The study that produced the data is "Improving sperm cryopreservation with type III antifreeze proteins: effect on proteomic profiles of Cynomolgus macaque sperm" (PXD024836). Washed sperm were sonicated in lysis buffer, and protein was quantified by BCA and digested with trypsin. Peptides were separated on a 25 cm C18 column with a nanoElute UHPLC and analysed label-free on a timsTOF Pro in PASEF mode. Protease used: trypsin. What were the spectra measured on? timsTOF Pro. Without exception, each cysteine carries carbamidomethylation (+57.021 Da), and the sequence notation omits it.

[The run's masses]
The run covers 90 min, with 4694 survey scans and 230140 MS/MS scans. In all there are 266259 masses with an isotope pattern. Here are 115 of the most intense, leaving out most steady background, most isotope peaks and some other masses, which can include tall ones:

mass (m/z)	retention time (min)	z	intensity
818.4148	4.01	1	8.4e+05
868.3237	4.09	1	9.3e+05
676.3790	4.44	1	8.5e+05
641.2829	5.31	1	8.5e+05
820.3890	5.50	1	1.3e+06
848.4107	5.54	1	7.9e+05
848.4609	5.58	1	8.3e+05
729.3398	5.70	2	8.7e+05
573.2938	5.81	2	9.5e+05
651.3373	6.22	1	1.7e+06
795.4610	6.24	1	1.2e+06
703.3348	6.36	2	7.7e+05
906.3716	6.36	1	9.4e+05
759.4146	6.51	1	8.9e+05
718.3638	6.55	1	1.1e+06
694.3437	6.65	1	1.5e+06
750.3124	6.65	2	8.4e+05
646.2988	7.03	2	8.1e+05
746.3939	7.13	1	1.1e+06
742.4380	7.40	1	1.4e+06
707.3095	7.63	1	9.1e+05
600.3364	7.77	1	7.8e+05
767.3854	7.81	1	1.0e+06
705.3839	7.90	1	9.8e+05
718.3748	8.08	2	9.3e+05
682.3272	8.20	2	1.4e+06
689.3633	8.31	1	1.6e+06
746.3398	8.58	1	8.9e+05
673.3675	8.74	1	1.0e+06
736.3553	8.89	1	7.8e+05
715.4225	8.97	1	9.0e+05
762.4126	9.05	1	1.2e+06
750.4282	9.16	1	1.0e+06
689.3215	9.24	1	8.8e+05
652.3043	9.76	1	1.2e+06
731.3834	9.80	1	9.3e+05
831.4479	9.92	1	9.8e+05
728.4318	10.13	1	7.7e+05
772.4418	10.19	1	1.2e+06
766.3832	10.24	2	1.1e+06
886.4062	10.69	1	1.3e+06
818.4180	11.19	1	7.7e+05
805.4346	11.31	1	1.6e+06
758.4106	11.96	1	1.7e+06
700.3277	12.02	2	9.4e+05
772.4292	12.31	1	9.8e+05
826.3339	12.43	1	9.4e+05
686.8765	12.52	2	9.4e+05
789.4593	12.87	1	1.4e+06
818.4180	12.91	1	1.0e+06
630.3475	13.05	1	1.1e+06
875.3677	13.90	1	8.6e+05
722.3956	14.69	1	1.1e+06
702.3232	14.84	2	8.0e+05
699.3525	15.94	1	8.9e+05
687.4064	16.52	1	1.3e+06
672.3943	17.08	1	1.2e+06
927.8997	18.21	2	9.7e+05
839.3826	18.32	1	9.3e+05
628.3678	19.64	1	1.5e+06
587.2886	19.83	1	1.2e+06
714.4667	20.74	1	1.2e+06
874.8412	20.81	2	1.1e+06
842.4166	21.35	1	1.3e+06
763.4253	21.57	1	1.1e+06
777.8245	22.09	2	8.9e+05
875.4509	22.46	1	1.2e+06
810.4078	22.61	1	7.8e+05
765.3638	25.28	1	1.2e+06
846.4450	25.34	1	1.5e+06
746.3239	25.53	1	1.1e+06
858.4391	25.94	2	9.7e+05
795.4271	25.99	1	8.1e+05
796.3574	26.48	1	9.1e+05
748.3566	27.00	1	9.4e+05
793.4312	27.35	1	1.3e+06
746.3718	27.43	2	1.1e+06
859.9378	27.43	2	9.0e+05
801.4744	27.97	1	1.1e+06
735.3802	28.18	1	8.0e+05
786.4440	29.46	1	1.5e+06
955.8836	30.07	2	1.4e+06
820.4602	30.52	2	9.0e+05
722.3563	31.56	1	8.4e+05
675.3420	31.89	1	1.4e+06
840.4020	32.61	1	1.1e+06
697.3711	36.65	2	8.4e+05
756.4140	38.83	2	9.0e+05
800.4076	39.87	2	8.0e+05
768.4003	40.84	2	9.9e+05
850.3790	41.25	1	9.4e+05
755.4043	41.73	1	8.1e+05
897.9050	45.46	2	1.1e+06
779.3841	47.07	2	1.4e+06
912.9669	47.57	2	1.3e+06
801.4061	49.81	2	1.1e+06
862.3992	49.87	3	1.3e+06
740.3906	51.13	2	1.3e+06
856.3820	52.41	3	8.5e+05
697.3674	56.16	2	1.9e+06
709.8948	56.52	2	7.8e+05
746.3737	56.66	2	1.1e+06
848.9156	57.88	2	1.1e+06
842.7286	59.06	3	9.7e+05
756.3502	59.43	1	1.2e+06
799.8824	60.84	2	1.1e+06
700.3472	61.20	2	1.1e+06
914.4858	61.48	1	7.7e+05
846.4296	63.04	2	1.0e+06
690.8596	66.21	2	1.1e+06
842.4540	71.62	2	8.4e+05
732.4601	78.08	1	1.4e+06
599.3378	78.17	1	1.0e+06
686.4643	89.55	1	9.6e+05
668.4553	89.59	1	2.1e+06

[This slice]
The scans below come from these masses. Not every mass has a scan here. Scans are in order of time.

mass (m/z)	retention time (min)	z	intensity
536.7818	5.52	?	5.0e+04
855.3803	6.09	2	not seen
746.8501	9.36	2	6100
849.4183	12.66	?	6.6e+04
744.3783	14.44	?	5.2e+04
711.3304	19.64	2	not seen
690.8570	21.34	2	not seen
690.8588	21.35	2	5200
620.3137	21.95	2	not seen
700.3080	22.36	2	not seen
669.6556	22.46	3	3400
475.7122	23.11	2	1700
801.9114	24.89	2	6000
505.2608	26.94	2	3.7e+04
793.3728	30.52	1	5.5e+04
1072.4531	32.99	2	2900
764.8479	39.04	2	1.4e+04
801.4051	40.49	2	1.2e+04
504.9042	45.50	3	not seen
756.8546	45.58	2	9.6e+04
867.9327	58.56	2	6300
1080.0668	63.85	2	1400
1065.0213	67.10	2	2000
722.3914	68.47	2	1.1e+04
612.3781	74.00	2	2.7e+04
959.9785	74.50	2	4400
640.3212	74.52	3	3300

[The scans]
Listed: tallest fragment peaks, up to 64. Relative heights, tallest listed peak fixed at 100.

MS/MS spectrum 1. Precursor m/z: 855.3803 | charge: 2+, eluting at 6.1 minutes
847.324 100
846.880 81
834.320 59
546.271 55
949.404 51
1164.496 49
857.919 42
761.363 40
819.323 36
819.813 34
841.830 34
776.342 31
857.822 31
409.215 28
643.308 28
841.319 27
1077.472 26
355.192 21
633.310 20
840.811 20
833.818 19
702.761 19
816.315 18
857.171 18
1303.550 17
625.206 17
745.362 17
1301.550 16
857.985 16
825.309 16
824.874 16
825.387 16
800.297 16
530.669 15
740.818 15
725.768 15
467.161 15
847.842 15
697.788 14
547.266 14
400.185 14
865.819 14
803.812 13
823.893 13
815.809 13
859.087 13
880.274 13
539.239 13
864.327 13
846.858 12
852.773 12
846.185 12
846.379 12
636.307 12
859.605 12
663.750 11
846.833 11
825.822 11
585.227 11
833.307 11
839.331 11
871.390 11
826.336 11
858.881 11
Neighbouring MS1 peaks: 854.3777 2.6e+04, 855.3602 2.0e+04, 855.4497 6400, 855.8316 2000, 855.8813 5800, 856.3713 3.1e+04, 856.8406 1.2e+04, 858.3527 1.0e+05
Peak annotations: y8+ 949.404; y9+ 1077.472; y9++ 539.239; y10+ 1164.496; y11+ 1301.550; y13++ 776.342; b4+ 409.215; b5+ 546.271; b6+ 633.310; b7+ 761.363; b12-NH3+ 1303.550; precursor-H2O++ 846.379; precursor-NH3++ 846.880
Proposed sequence: GTHLHSQPSCSQQSR
How sure: 0.60

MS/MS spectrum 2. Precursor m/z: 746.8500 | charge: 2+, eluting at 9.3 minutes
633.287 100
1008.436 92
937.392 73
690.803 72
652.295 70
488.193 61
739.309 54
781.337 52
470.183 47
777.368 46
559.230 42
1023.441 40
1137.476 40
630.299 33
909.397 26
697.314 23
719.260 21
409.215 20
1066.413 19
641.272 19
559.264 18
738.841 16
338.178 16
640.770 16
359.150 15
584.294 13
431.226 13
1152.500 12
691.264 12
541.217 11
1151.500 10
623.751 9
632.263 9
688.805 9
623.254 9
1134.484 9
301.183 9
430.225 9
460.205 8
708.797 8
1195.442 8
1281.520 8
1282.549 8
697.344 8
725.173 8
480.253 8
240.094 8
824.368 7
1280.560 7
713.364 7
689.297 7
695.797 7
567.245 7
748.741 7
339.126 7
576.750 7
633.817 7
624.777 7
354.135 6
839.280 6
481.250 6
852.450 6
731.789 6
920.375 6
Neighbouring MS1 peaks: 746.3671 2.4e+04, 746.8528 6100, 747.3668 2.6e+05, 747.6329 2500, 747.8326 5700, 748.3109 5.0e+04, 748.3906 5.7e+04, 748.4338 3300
Peak annotations: y2+ 338.178; y3+ 409.215; y4+ 480.253; y6+ 652.295; y7+ 781.337; y8+ 909.397; y9+ 1023.441; y10+ 1151.500; y11++ 640.770; y12++ 697.314; b5+ 584.294; y10-NH3+ 1134.484; y10-H2O++ 567.245; y11-NH3++ 632.263; y12-NH3++ 688.805; b7-NH3+ 824.368; y11++ isotope 641.272; y10+ isotope 1152.500
Proposed sequence: VLEQNQEGDAAYR
How sure: 0.99

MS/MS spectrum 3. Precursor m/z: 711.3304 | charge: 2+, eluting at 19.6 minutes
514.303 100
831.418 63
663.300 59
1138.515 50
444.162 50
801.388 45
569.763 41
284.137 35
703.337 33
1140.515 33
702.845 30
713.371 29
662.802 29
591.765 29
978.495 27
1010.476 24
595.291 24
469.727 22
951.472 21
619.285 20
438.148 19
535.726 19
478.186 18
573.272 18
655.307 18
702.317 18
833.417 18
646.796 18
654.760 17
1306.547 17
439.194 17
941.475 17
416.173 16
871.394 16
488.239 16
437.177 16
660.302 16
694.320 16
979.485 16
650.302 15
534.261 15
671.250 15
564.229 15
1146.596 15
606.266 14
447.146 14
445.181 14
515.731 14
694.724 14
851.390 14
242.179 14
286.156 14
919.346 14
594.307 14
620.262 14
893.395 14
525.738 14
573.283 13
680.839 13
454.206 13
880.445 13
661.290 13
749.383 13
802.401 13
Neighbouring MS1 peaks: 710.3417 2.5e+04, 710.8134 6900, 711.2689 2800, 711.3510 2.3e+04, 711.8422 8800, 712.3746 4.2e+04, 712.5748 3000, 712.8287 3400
Peak annotations: y4+ 514.303; y7+ 831.418; y8+ 978.495; y9+ 1138.515; y9++ 569.763; y10++ 662.802; b2+ 284.137; b3+ 444.162; a3+ 416.173; precursor-H2O++ 702.317
Proposed sequence: PWCFTTDPNKR
How sure: 0.99

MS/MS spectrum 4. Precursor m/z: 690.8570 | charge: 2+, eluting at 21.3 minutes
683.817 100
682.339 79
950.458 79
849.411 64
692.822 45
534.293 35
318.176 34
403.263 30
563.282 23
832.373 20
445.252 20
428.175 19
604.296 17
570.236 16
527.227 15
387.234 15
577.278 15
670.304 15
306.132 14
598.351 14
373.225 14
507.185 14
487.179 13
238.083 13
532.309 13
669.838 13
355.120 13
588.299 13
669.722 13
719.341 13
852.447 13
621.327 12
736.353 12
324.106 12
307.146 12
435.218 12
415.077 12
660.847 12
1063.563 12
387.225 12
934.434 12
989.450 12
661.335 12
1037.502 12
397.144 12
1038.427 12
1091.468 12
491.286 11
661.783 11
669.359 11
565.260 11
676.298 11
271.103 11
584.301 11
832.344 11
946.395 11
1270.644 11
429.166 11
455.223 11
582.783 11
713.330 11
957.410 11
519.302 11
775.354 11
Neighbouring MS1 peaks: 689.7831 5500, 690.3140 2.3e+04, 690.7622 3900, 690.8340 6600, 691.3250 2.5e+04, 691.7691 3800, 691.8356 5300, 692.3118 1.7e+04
Peak annotations: y4+ 534.293; y5+ 621.327; y7+ 849.411; y8+ 950.458; b3+ 318.176; b5+ 532.309; y5-NH3+ 604.296
Proposed sequence: LGFITNNSSK[+43.0058]TR
How sure: 0.40

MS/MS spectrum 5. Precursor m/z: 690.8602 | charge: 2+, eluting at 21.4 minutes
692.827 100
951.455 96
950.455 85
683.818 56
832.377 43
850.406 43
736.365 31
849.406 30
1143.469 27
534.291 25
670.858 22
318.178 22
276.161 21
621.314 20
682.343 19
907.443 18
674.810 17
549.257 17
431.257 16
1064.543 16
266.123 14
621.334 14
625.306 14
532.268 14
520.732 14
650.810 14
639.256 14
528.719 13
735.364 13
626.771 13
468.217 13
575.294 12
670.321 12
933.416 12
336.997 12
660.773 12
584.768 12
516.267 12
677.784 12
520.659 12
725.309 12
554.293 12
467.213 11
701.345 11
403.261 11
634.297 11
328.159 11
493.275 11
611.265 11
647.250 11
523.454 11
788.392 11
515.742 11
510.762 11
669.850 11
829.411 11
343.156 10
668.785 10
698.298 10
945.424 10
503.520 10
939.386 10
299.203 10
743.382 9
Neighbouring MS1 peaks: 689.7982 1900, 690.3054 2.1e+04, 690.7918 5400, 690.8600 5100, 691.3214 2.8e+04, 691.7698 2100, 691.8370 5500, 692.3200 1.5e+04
Peak annotations: y2+ 276.161; y4+ 534.291; y5+ 621.334; y6+ 735.364; y7+ 849.406; y8+ 950.455; y9++ 532.268; b3+ 318.178; b4+ 431.257; y7-NH3+ 832.377; y8-NH3+ 933.416; y8-NH3++ 467.213; y11-H2O++ 625.306; b7-NH3+ 743.382; b8-H2O+ 829.411; precursor-NH3++ 682.343; y8+ isotope 951.455
Proposed sequence: LGFITNNSSK[+43.0058]TR
How sure: 0.90

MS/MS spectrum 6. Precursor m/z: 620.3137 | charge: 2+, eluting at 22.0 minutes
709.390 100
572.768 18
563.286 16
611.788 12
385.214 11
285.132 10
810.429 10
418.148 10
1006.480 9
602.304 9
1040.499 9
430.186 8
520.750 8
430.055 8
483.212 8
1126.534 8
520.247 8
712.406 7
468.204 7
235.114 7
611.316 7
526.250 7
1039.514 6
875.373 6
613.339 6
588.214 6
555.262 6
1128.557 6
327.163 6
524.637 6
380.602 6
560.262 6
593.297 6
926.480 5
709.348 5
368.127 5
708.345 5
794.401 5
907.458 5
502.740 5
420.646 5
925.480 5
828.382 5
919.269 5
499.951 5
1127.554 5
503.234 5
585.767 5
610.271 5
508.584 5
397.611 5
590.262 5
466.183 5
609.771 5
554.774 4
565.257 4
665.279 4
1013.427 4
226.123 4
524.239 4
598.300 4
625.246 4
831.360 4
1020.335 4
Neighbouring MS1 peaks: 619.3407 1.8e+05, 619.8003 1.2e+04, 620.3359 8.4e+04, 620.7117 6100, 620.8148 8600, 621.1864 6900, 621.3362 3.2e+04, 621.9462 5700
Peak annotations: y3+ 385.214; y7+ 709.390; y8+ 810.429; y10+ 1039.514; y10++ 520.247; y11+ 1126.534; b4+ 430.186; y9-NH3+ 907.458; y11-NH3++ 555.262; b6-H2O+ 610.271; internal-TPAG 327.163; internal-SDNT 418.148; internal-PAGVTH 563.286; y10++ isotope 520.750
Proposed sequence: LSDNTPAGVTHK
How sure: 0.85

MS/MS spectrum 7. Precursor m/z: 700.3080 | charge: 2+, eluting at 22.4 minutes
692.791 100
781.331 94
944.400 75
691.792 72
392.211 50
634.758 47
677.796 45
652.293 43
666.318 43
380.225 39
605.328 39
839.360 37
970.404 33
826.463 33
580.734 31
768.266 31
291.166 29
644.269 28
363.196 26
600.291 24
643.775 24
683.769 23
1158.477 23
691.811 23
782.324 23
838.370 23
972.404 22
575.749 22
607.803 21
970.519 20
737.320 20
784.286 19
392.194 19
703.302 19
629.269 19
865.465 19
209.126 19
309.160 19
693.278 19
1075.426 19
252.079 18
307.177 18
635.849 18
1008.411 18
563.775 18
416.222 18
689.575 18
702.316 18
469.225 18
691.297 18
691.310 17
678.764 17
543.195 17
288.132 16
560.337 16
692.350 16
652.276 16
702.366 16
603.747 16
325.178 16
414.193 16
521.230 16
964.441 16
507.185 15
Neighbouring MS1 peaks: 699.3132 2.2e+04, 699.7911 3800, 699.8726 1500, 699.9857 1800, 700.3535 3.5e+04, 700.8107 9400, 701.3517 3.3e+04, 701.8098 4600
Peak annotations: y3+ 291.166; y4+ 392.211; y6+ 652.293; y7+ 781.331; y8+ 944.400; y9+ 1075.426; y10+ 1158.477; y11++ 643.775; b8+ 1008.411; y11-H2O++ 634.758; b3-H2O+ 307.177; precursor-H2O++ 691.310; precursor-NH3++ 691.792; internal-T[-18.0106]MYE 507.185; precursor-H2O++ isotope 691.811
Proposed sequence: LQT[-18.0106]MYEMETSGK
How sure: 0.90

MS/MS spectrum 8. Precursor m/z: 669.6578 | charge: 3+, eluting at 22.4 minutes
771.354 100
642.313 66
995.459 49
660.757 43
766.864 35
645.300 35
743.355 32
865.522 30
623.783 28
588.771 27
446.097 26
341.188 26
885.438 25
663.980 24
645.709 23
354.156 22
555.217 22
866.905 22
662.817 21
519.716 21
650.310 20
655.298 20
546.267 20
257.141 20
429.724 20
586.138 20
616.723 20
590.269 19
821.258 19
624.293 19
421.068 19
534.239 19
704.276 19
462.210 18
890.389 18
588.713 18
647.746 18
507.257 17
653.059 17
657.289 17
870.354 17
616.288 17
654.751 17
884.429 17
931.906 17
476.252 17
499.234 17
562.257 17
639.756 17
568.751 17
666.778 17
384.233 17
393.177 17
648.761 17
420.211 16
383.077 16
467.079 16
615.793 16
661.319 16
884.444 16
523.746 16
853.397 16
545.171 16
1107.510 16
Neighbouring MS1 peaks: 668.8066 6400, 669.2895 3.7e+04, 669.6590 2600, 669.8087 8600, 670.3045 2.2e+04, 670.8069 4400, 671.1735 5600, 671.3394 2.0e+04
Peak annotations: y5+ 590.269; y8+ 995.459; y9++ 562.257; b3+ 384.233; b4++ 257.141; b5+ 642.313; b6+ 771.354; b7+ 884.444; b10++ 645.300; b12++ 766.864; b14++ 866.905; b5-H2O+ 624.293; precursor-NH3+++ 663.980
Proposed sequence: RNLEEEIQNYKDEAQK
How sure: 0.99

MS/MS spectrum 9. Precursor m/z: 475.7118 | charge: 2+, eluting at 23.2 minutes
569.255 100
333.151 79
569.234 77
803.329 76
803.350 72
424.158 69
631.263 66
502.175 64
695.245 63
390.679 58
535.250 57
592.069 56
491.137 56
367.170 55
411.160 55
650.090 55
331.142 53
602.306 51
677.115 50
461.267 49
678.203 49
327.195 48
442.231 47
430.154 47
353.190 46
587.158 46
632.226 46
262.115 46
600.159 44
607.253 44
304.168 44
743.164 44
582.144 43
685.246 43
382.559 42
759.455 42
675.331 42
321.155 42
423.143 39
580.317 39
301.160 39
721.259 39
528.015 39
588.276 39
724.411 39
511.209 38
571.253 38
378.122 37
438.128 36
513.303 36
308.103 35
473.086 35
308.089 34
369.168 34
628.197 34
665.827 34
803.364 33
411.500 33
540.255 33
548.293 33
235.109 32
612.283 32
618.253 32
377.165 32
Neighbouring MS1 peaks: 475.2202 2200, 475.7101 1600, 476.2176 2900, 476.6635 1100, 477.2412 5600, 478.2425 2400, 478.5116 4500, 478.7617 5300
Peak annotations: y5+ 569.255; y7+ 803.350; b2+ 235.109
Proposed sequence: FSFSGYDK
How sure: 0.45

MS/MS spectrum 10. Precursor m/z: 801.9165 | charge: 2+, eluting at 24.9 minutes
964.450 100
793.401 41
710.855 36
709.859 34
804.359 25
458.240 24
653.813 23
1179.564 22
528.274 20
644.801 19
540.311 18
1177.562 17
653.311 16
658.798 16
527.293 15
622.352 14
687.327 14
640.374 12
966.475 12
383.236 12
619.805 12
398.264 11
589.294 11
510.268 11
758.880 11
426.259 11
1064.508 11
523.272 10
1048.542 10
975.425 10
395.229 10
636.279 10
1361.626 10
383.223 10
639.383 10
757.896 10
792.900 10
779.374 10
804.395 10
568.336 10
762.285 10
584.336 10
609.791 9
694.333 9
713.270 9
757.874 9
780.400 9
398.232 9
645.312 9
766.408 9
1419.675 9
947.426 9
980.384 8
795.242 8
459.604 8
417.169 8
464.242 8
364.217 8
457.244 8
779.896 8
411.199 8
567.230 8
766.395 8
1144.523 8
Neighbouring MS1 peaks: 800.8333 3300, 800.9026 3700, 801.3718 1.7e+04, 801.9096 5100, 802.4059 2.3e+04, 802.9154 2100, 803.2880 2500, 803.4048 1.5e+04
Peak annotations: y3+ 457.244; y4+ 528.274; y6+ 779.374; y8+ 964.450; y10+ 1177.562; y10++ 589.294; y11++ 653.311; y12++ 709.859; y13++ 766.408; b5+ 540.311; b6+ 639.383; y4-H2O+ 510.268; y8-NH3+ 947.426; y11-NH3++ 644.801; y13-NH3++ 757.896; b6-NH3+ 622.352; precursor-H2O++ 792.900; precursor-NH3++ 793.401; y11++ isotope 653.813
Proposed sequence: AILQNVGQNHAYFK
How sure: 0.99

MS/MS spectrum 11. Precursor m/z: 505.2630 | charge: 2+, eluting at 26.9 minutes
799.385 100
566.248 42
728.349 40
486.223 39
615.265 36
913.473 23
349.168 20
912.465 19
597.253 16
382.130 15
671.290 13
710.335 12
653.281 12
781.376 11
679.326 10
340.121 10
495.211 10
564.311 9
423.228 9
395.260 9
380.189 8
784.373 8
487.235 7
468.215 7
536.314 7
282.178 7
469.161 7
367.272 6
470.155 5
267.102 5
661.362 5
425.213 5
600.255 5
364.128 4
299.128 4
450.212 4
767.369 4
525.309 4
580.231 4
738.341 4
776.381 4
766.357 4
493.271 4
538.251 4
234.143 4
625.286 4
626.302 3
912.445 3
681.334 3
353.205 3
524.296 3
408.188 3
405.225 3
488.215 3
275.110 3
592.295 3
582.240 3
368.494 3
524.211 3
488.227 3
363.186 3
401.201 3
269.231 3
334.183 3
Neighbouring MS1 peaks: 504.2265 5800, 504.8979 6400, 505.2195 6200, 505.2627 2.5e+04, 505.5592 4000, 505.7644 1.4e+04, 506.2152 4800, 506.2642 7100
Peak annotations: y2+ 234.143; y3+ 349.168; y4+ 486.223; y5+ 615.265; y6+ 728.349; y7+ 799.385; y8+ 912.465; b3+ 282.178; b4+ 395.260; b5+ 524.296; b6+ 661.362; b7+ 776.381; y4-H2O+ 468.215; y5-H2O+ 597.253; y5-H2O++ 299.128; y6-H2O+ 710.335; y7-H2O+ 781.376; internal-HDS 340.121; internal-LEH 380.189; internal-EHD 382.130; internal-EHDS 469.161; internal-LEHD 495.211
Proposed sequence: PIALEHDSK
How sure: 0.99

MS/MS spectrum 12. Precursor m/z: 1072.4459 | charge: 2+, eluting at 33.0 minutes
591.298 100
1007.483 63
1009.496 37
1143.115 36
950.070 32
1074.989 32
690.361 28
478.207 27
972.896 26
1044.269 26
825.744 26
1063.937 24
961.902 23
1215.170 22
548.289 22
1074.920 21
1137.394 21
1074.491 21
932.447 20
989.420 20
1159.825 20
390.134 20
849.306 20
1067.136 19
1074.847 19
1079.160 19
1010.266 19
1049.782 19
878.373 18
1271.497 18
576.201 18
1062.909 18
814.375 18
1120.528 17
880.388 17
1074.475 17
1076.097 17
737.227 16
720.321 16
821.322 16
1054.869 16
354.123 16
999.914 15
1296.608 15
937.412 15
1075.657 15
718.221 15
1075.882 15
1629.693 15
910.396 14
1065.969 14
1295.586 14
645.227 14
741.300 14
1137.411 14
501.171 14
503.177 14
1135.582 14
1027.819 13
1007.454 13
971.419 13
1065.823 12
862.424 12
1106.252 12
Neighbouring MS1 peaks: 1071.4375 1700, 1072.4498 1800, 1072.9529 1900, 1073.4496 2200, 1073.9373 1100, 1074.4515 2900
Peak annotations: y4+ 478.207; y5+ 591.298; y6+ 690.361; y9+ 1007.483; y10+ 1135.582; y11+ 1295.586; b6+ 576.201; b8+ 849.306; b10+ 1137.411; b5-H2O+ 501.171; b7-H2O+ 718.221; a8+ 821.322; precursor-NH3++ 1063.937
Proposed sequence: SACAEGCICQPGYVLSEDK
How sure: 0.90

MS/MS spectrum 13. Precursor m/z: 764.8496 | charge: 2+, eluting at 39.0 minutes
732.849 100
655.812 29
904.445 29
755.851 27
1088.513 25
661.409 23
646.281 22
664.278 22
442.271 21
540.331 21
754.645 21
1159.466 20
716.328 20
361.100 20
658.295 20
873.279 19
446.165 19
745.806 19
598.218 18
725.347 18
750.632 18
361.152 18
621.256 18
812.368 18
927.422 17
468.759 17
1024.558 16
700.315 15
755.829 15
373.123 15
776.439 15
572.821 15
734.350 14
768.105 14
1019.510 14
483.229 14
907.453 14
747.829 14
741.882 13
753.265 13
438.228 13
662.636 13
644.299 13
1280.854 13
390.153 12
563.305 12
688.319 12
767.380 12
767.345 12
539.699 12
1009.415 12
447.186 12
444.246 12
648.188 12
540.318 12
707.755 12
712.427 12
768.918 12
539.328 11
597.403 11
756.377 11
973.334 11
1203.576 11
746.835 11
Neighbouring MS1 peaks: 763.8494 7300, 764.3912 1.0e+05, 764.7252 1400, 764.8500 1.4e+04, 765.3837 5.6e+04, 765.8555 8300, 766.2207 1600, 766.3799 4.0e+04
Peak annotations: y5+ 661.409; y6+ 776.439; b8+ 753.265; b12++ 621.256; b7-H2O+ 598.218; precursor-H2O++ 755.851
Proposed sequence: GPGDDSSHDLM[+15.9949]LLR
How sure: 0.35

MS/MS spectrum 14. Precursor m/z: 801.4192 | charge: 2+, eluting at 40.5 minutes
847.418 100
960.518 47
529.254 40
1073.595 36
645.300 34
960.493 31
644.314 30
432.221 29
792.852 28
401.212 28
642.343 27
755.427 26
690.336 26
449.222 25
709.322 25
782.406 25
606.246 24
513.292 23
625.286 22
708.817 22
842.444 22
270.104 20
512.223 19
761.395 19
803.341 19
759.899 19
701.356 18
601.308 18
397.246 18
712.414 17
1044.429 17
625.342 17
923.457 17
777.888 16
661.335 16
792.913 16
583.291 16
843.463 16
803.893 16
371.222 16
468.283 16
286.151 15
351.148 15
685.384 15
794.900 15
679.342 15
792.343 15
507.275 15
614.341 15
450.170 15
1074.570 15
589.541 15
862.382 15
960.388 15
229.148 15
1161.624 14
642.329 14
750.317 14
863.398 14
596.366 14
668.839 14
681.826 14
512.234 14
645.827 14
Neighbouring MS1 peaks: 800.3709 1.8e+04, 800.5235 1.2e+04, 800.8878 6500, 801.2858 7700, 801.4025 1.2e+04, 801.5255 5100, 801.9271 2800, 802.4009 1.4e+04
Peak annotations: y3+ 432.221; y7+ 847.418; y8+ 960.518; y9+ 1073.595; b5+ 529.254; b6+ 642.343; b7+ 755.427; y2-NH3+ 286.151; y5-NH3+ 642.329; b3-H2O+ 270.104; b5-NH3+ 512.234; precursor-NH3++ 792.913
Proposed sequence: ATDLQILSTQVEQR
How sure: 0.90

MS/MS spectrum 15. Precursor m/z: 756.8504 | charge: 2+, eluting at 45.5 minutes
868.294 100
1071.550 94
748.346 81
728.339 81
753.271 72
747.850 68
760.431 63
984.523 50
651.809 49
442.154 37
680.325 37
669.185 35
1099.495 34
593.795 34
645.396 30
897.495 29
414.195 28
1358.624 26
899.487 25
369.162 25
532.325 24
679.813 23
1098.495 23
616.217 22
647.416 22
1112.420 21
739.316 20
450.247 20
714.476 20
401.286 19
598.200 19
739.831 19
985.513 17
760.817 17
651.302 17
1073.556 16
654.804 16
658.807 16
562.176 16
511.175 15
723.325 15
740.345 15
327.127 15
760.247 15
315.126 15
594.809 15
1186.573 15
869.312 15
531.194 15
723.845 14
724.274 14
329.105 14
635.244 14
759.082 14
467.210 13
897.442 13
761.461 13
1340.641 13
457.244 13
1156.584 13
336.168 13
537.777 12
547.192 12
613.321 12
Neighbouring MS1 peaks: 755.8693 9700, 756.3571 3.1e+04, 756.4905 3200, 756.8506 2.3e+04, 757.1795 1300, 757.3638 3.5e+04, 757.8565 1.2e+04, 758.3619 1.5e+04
Peak annotations: y3+ 401.286; y4+ 532.325; y5+ 645.396; y6+ 760.431; y7+ 897.495; y8+ 984.523; y9+ 1071.550; y10+ 1186.573; y10++ 593.795; y11++ 651.302; y12+ 1358.624; y12++ 679.813; y13++ 728.339; b4+ 327.127; b5+ 442.154; b7+ 616.217; b8+ 753.271; b9+ 868.294; b11+ 1112.420; b6-H2O+ 511.175; b7-H2O+ 598.200; precursor-H2O++ 747.850; precursor-NH3++ 748.346
Proposed sequence: GPGDDSSHDLMLLR
How sure: 0.99

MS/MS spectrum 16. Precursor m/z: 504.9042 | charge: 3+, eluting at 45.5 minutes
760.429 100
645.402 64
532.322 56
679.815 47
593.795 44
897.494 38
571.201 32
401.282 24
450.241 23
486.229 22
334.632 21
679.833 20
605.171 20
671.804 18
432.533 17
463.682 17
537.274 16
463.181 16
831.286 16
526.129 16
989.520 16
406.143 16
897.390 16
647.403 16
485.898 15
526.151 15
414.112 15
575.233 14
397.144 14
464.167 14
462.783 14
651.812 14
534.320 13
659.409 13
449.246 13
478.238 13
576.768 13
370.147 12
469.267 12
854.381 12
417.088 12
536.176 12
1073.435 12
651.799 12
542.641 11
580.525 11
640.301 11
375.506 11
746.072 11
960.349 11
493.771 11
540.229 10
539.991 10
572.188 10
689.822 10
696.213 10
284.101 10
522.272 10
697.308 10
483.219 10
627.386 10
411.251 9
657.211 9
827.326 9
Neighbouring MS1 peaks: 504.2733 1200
The same neutral mass as scan 15, at another charge and at about the same time. Shared peaks include that scan's y3+, y4+, y5+, y6+, y7+, y10++ and y12++.
Peak annotations: y3+ 401.282; y4+ 532.322; y5+ 645.402; y6+ 760.429; y7+ 897.494; y7++ 449.246; y10++ 593.795; y12++ 679.815; y13+++ 485.898; y13+++ isotope 486.229
Proposed sequence: GPGDDSSHDLMLLR
How sure: 0.99

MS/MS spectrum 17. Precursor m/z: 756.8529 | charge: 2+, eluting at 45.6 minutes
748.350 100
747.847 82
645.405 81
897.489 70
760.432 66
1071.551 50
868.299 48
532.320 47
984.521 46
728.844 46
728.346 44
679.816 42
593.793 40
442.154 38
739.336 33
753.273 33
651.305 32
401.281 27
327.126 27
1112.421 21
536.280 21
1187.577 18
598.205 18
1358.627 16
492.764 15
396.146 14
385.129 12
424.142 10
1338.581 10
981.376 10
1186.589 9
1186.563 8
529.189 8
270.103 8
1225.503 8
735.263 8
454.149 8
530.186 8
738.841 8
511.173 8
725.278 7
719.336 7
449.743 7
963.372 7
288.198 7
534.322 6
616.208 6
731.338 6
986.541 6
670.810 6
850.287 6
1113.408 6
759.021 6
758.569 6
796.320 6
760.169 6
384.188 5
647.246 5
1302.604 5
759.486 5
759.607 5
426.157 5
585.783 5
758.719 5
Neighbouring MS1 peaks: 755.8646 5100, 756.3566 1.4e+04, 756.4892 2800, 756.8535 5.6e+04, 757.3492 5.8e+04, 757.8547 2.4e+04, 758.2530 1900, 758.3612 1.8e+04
The same neutral mass as scan 16, in a different charge state and at about the same time. Shared peaks include scan 16's y3+, y4+, y5+, y6+, y7+, y10++ and y12++.
Peak annotations: y2+ 288.198; y3+ 401.281; y4+ 532.320; y5+ 645.405; y6+ 760.432; y7+ 897.489; y8+ 984.521; y8++ 492.764; y9+ 1071.551; y9++ 536.280; y10++ 593.793; y11++ 651.305; y12+ 1358.627; y12++ 679.816; y13++ 728.346; b4+ 327.126; b5+ 442.154; b6+ 529.189; b8+ 753.273; b9+ 868.299; b10+ 981.376; b11+ 1112.421; b12+ 1225.503; b13+ 1338.581; y12-H2O++ 670.810; y13-H2O++ 719.336; b5-H2O+ 424.142; b6-H2O+ 511.173; b7-H2O+ 598.205; b8-H2O+ 735.263; b9-H2O+ 850.287; b10-H2O+ 963.372; a8+ 725.278; precursor-H2O++ 747.847; internal-PGDD 385.129; y13++ isotope 728.844; precursor-H2O++ isotope 748.350
Proposed sequence: GPGDDSSHDLMLLR
How sure: 0.99

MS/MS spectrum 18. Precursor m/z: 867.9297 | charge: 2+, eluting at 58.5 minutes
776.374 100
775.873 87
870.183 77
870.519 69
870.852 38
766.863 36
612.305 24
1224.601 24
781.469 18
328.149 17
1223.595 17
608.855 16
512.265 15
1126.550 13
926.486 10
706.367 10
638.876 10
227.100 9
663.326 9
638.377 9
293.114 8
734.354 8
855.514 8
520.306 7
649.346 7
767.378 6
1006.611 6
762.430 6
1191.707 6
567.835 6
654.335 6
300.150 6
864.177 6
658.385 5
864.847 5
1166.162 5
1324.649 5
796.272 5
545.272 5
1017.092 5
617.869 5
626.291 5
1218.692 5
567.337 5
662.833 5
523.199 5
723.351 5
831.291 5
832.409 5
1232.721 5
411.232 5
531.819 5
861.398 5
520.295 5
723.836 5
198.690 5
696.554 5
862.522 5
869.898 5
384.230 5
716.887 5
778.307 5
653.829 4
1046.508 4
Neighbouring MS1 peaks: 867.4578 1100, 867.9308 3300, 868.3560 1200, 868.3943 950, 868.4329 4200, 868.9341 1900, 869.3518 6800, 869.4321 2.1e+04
Peak annotations: y9+ 1126.550; y10+ 1223.595; y10++ 612.305; y11+ 1324.649; y11++ 662.833; y13++ 775.873; y14++ 832.409; b4+ 411.232; b5+ 512.265; b7+ 706.367; y11-H2O++ 653.829; y13-H2O++ 766.863; y13-NH3++ 767.378; internal-PET 328.149; y11-H2O++ isotope 654.335; y13++ isotope 776.374; y10+ isotope 1224.601
Proposed sequence: ALPETPPAIDWAYYK
How sure: 0.55

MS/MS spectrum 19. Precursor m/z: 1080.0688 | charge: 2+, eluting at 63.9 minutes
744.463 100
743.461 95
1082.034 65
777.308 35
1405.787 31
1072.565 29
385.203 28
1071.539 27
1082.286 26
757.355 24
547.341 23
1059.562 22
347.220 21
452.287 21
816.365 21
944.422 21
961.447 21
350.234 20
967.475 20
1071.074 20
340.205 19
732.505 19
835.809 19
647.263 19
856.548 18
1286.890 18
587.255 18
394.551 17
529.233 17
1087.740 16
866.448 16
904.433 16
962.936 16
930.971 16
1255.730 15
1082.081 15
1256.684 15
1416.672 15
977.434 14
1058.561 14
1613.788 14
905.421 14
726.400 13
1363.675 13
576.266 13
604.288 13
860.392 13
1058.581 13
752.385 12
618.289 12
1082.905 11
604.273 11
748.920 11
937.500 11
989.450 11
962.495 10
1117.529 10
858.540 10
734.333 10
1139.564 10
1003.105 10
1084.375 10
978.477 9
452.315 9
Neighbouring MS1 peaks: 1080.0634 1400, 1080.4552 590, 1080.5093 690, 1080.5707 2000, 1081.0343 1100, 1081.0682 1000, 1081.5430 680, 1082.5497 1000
Peak annotations: y3+ 347.220; y5+ 547.341; y7+ 743.461; y8+ 856.548; y12+ 1255.730; b5+ 529.233; b7+ 757.355; b8+ 904.433; b9+ 961.447; b13+ 1416.672; b9-NH3+ 944.422; precursor-H2O++ 1071.074; precursor-NH3++ 1071.539
Proposed sequence: AAWEAGK[+43.0058]FGNEVIPVTVTVK
How sure: 0.40

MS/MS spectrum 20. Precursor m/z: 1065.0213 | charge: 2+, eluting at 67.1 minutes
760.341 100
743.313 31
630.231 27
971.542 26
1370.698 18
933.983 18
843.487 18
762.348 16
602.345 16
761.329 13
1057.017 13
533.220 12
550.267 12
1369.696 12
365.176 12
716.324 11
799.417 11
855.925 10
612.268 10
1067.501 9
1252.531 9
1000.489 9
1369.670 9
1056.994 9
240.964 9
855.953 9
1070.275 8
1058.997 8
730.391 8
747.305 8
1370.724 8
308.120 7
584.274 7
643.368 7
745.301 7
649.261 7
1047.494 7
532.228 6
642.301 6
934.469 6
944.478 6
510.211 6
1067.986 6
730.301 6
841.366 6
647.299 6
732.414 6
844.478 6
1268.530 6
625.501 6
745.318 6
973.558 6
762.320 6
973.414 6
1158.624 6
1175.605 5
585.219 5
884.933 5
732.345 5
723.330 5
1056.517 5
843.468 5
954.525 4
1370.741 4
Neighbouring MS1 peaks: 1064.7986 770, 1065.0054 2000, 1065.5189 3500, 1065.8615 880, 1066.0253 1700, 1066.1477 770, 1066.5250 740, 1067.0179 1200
Peak annotations: y5+ 602.345; y7+ 843.487; y8+ 971.542; y11+ 1369.696; y16++ 933.983; b5+ 533.220; b7+ 760.341; y8-NH3+ 954.525; b6-NH3+ 630.231; b7-NH3+ 743.313; b11-H2O+ 1268.530; a7+ 732.345; precursor-NH3++ 1056.517; y11+ isotope 1370.698
Proposed sequence: MMVGNNLPDWQLQQLVDK
How sure: 0.90

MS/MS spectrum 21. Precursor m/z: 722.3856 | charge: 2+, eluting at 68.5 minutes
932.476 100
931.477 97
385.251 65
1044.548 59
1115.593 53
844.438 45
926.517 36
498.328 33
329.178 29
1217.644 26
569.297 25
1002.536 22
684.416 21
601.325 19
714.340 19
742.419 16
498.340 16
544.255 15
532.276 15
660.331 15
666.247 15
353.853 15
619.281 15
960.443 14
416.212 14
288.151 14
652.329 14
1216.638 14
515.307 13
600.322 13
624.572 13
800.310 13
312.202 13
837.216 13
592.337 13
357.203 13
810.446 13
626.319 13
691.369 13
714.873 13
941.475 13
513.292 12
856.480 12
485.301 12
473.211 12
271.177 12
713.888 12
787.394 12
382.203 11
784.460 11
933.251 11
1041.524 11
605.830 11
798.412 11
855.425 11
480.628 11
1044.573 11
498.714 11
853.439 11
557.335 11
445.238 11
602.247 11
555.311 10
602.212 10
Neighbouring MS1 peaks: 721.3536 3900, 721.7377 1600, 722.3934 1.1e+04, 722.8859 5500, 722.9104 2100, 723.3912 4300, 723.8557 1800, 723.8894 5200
Peak annotations: y3+ 385.251; y4+ 498.340; y5+ 684.416; y6+ 844.438; y7+ 931.477; y8+ 1044.573; y9+ 1115.593; y10+ 1216.638; b4+ 329.178; b6+ 513.292; y2-NH3+ 271.177; y10-NH3++ 600.322; b5-H2O+ 382.203; b10-H2O+ 1041.524; a6+ 485.301; precursor-NH3++ 713.888; y7+ isotope 932.476
Proposed sequence: AGVTALSCWLPLR
How sure: 0.99

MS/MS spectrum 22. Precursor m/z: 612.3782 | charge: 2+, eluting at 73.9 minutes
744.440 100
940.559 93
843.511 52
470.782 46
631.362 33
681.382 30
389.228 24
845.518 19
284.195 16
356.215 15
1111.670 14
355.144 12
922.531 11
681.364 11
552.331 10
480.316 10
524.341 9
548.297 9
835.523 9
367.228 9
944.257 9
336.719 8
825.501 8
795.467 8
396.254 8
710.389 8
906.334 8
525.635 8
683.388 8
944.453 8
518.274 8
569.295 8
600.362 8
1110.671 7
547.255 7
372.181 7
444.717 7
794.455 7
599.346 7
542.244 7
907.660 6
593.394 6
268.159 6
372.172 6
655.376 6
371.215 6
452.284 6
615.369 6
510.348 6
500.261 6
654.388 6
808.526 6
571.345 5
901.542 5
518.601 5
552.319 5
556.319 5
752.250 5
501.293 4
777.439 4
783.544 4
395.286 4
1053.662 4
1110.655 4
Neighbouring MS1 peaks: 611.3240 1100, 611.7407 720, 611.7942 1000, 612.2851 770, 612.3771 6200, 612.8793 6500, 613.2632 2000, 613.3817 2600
Peak annotations: y4+ 518.274; y5+ 631.362; y6+ 744.440; y7+ 843.511; y8+ 940.559; y8++ 470.782; y9+ 1053.662; y10+ 1110.671; b3+ 284.195; b5+ 480.316; b6+ 593.394; b8+ 835.523; y4-H2O+ 500.261; y7-H2O+ 825.501; internal-LLE 356.215; internal-LEE 372.172; internal-PVLLE 552.331
Proposed sequence: LGLPVLLEELK
How sure: 0.99

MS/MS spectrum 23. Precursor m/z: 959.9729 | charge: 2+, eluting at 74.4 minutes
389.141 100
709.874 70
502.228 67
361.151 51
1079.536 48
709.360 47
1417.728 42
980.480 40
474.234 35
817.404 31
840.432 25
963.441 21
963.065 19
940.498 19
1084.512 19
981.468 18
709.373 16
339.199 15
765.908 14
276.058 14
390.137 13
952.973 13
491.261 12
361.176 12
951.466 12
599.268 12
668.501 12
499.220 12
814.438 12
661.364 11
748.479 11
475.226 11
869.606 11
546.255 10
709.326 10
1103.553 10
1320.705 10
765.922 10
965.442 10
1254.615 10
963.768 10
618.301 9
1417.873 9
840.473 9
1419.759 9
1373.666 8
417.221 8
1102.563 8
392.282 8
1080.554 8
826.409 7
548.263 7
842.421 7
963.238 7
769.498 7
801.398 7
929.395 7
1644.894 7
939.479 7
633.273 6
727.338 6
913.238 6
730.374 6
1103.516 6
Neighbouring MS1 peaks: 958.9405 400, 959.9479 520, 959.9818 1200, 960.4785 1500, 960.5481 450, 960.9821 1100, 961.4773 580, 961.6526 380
Peak annotations: y3+ 417.221; y4+ 546.255; y6+ 730.374; y7+ 817.404; y8+ 980.480; y9+ 1079.536; y11+ 1320.705; y12+ 1417.728; y12++ 709.373; y13++ 765.922; b2+ 276.058; b3+ 389.141; b4+ 502.228; b6+ 727.338; b7+ 840.432; b8+ 939.479; b9+ 1102.563; y8-NH3+ 963.441; b6-H2O+ 709.326; a3+ 361.151; a4+ 474.234; precursor-NH3++ 951.466; internal-LPQ 339.199
Proposed sequence: CDILPQLVYSLAEQNR
How sure: 0.99

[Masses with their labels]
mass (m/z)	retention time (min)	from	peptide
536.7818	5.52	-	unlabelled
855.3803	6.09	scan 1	GTHLHSQPSCSQQSR (uncertain)
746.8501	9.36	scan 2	VLEQNQEGDAAYR
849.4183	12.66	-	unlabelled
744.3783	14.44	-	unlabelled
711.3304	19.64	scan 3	PWCFTTDPNKR
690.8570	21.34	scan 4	LGFITNNSSK[+43.0058]TR (only a guess)
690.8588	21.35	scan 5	LGFITNNSSK[+43.0058]TR
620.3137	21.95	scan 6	LSDNTPAGVTHK
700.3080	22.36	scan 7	LQT[-18.0106]MYEMETSGK
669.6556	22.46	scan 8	RNLEEEIQNYKDEAQK
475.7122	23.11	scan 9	FSFSGYDK (only a guess)
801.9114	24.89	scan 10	AILQNVGQNHAYFK
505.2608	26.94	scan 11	PIALEHDSK
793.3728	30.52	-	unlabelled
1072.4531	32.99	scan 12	SACAEGCICQPGYVLSEDK
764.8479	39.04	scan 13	GPGDDSSHDLM[+15.9949]LLR (only a guess)
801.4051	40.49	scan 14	ATDLQILSTQVEQR
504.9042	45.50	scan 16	GPGDDSSHDLMLLR
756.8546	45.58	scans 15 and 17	GPGDDSSHDLMLLR
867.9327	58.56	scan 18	ALPETPPAIDWAYYK (uncertain)
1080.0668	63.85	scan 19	AAWEAGK[+43.0058]FGNEVIPVTVTVK (only a guess)
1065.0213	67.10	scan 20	MMVGNNLPDWQLQQLVDK
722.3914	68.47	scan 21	AGVTALSCWLPLR
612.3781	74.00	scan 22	LGLPVLLEELK
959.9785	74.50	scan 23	CDILPQLVYSLAEQNR
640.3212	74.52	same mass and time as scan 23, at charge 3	CDILPQLVYSLAEQNR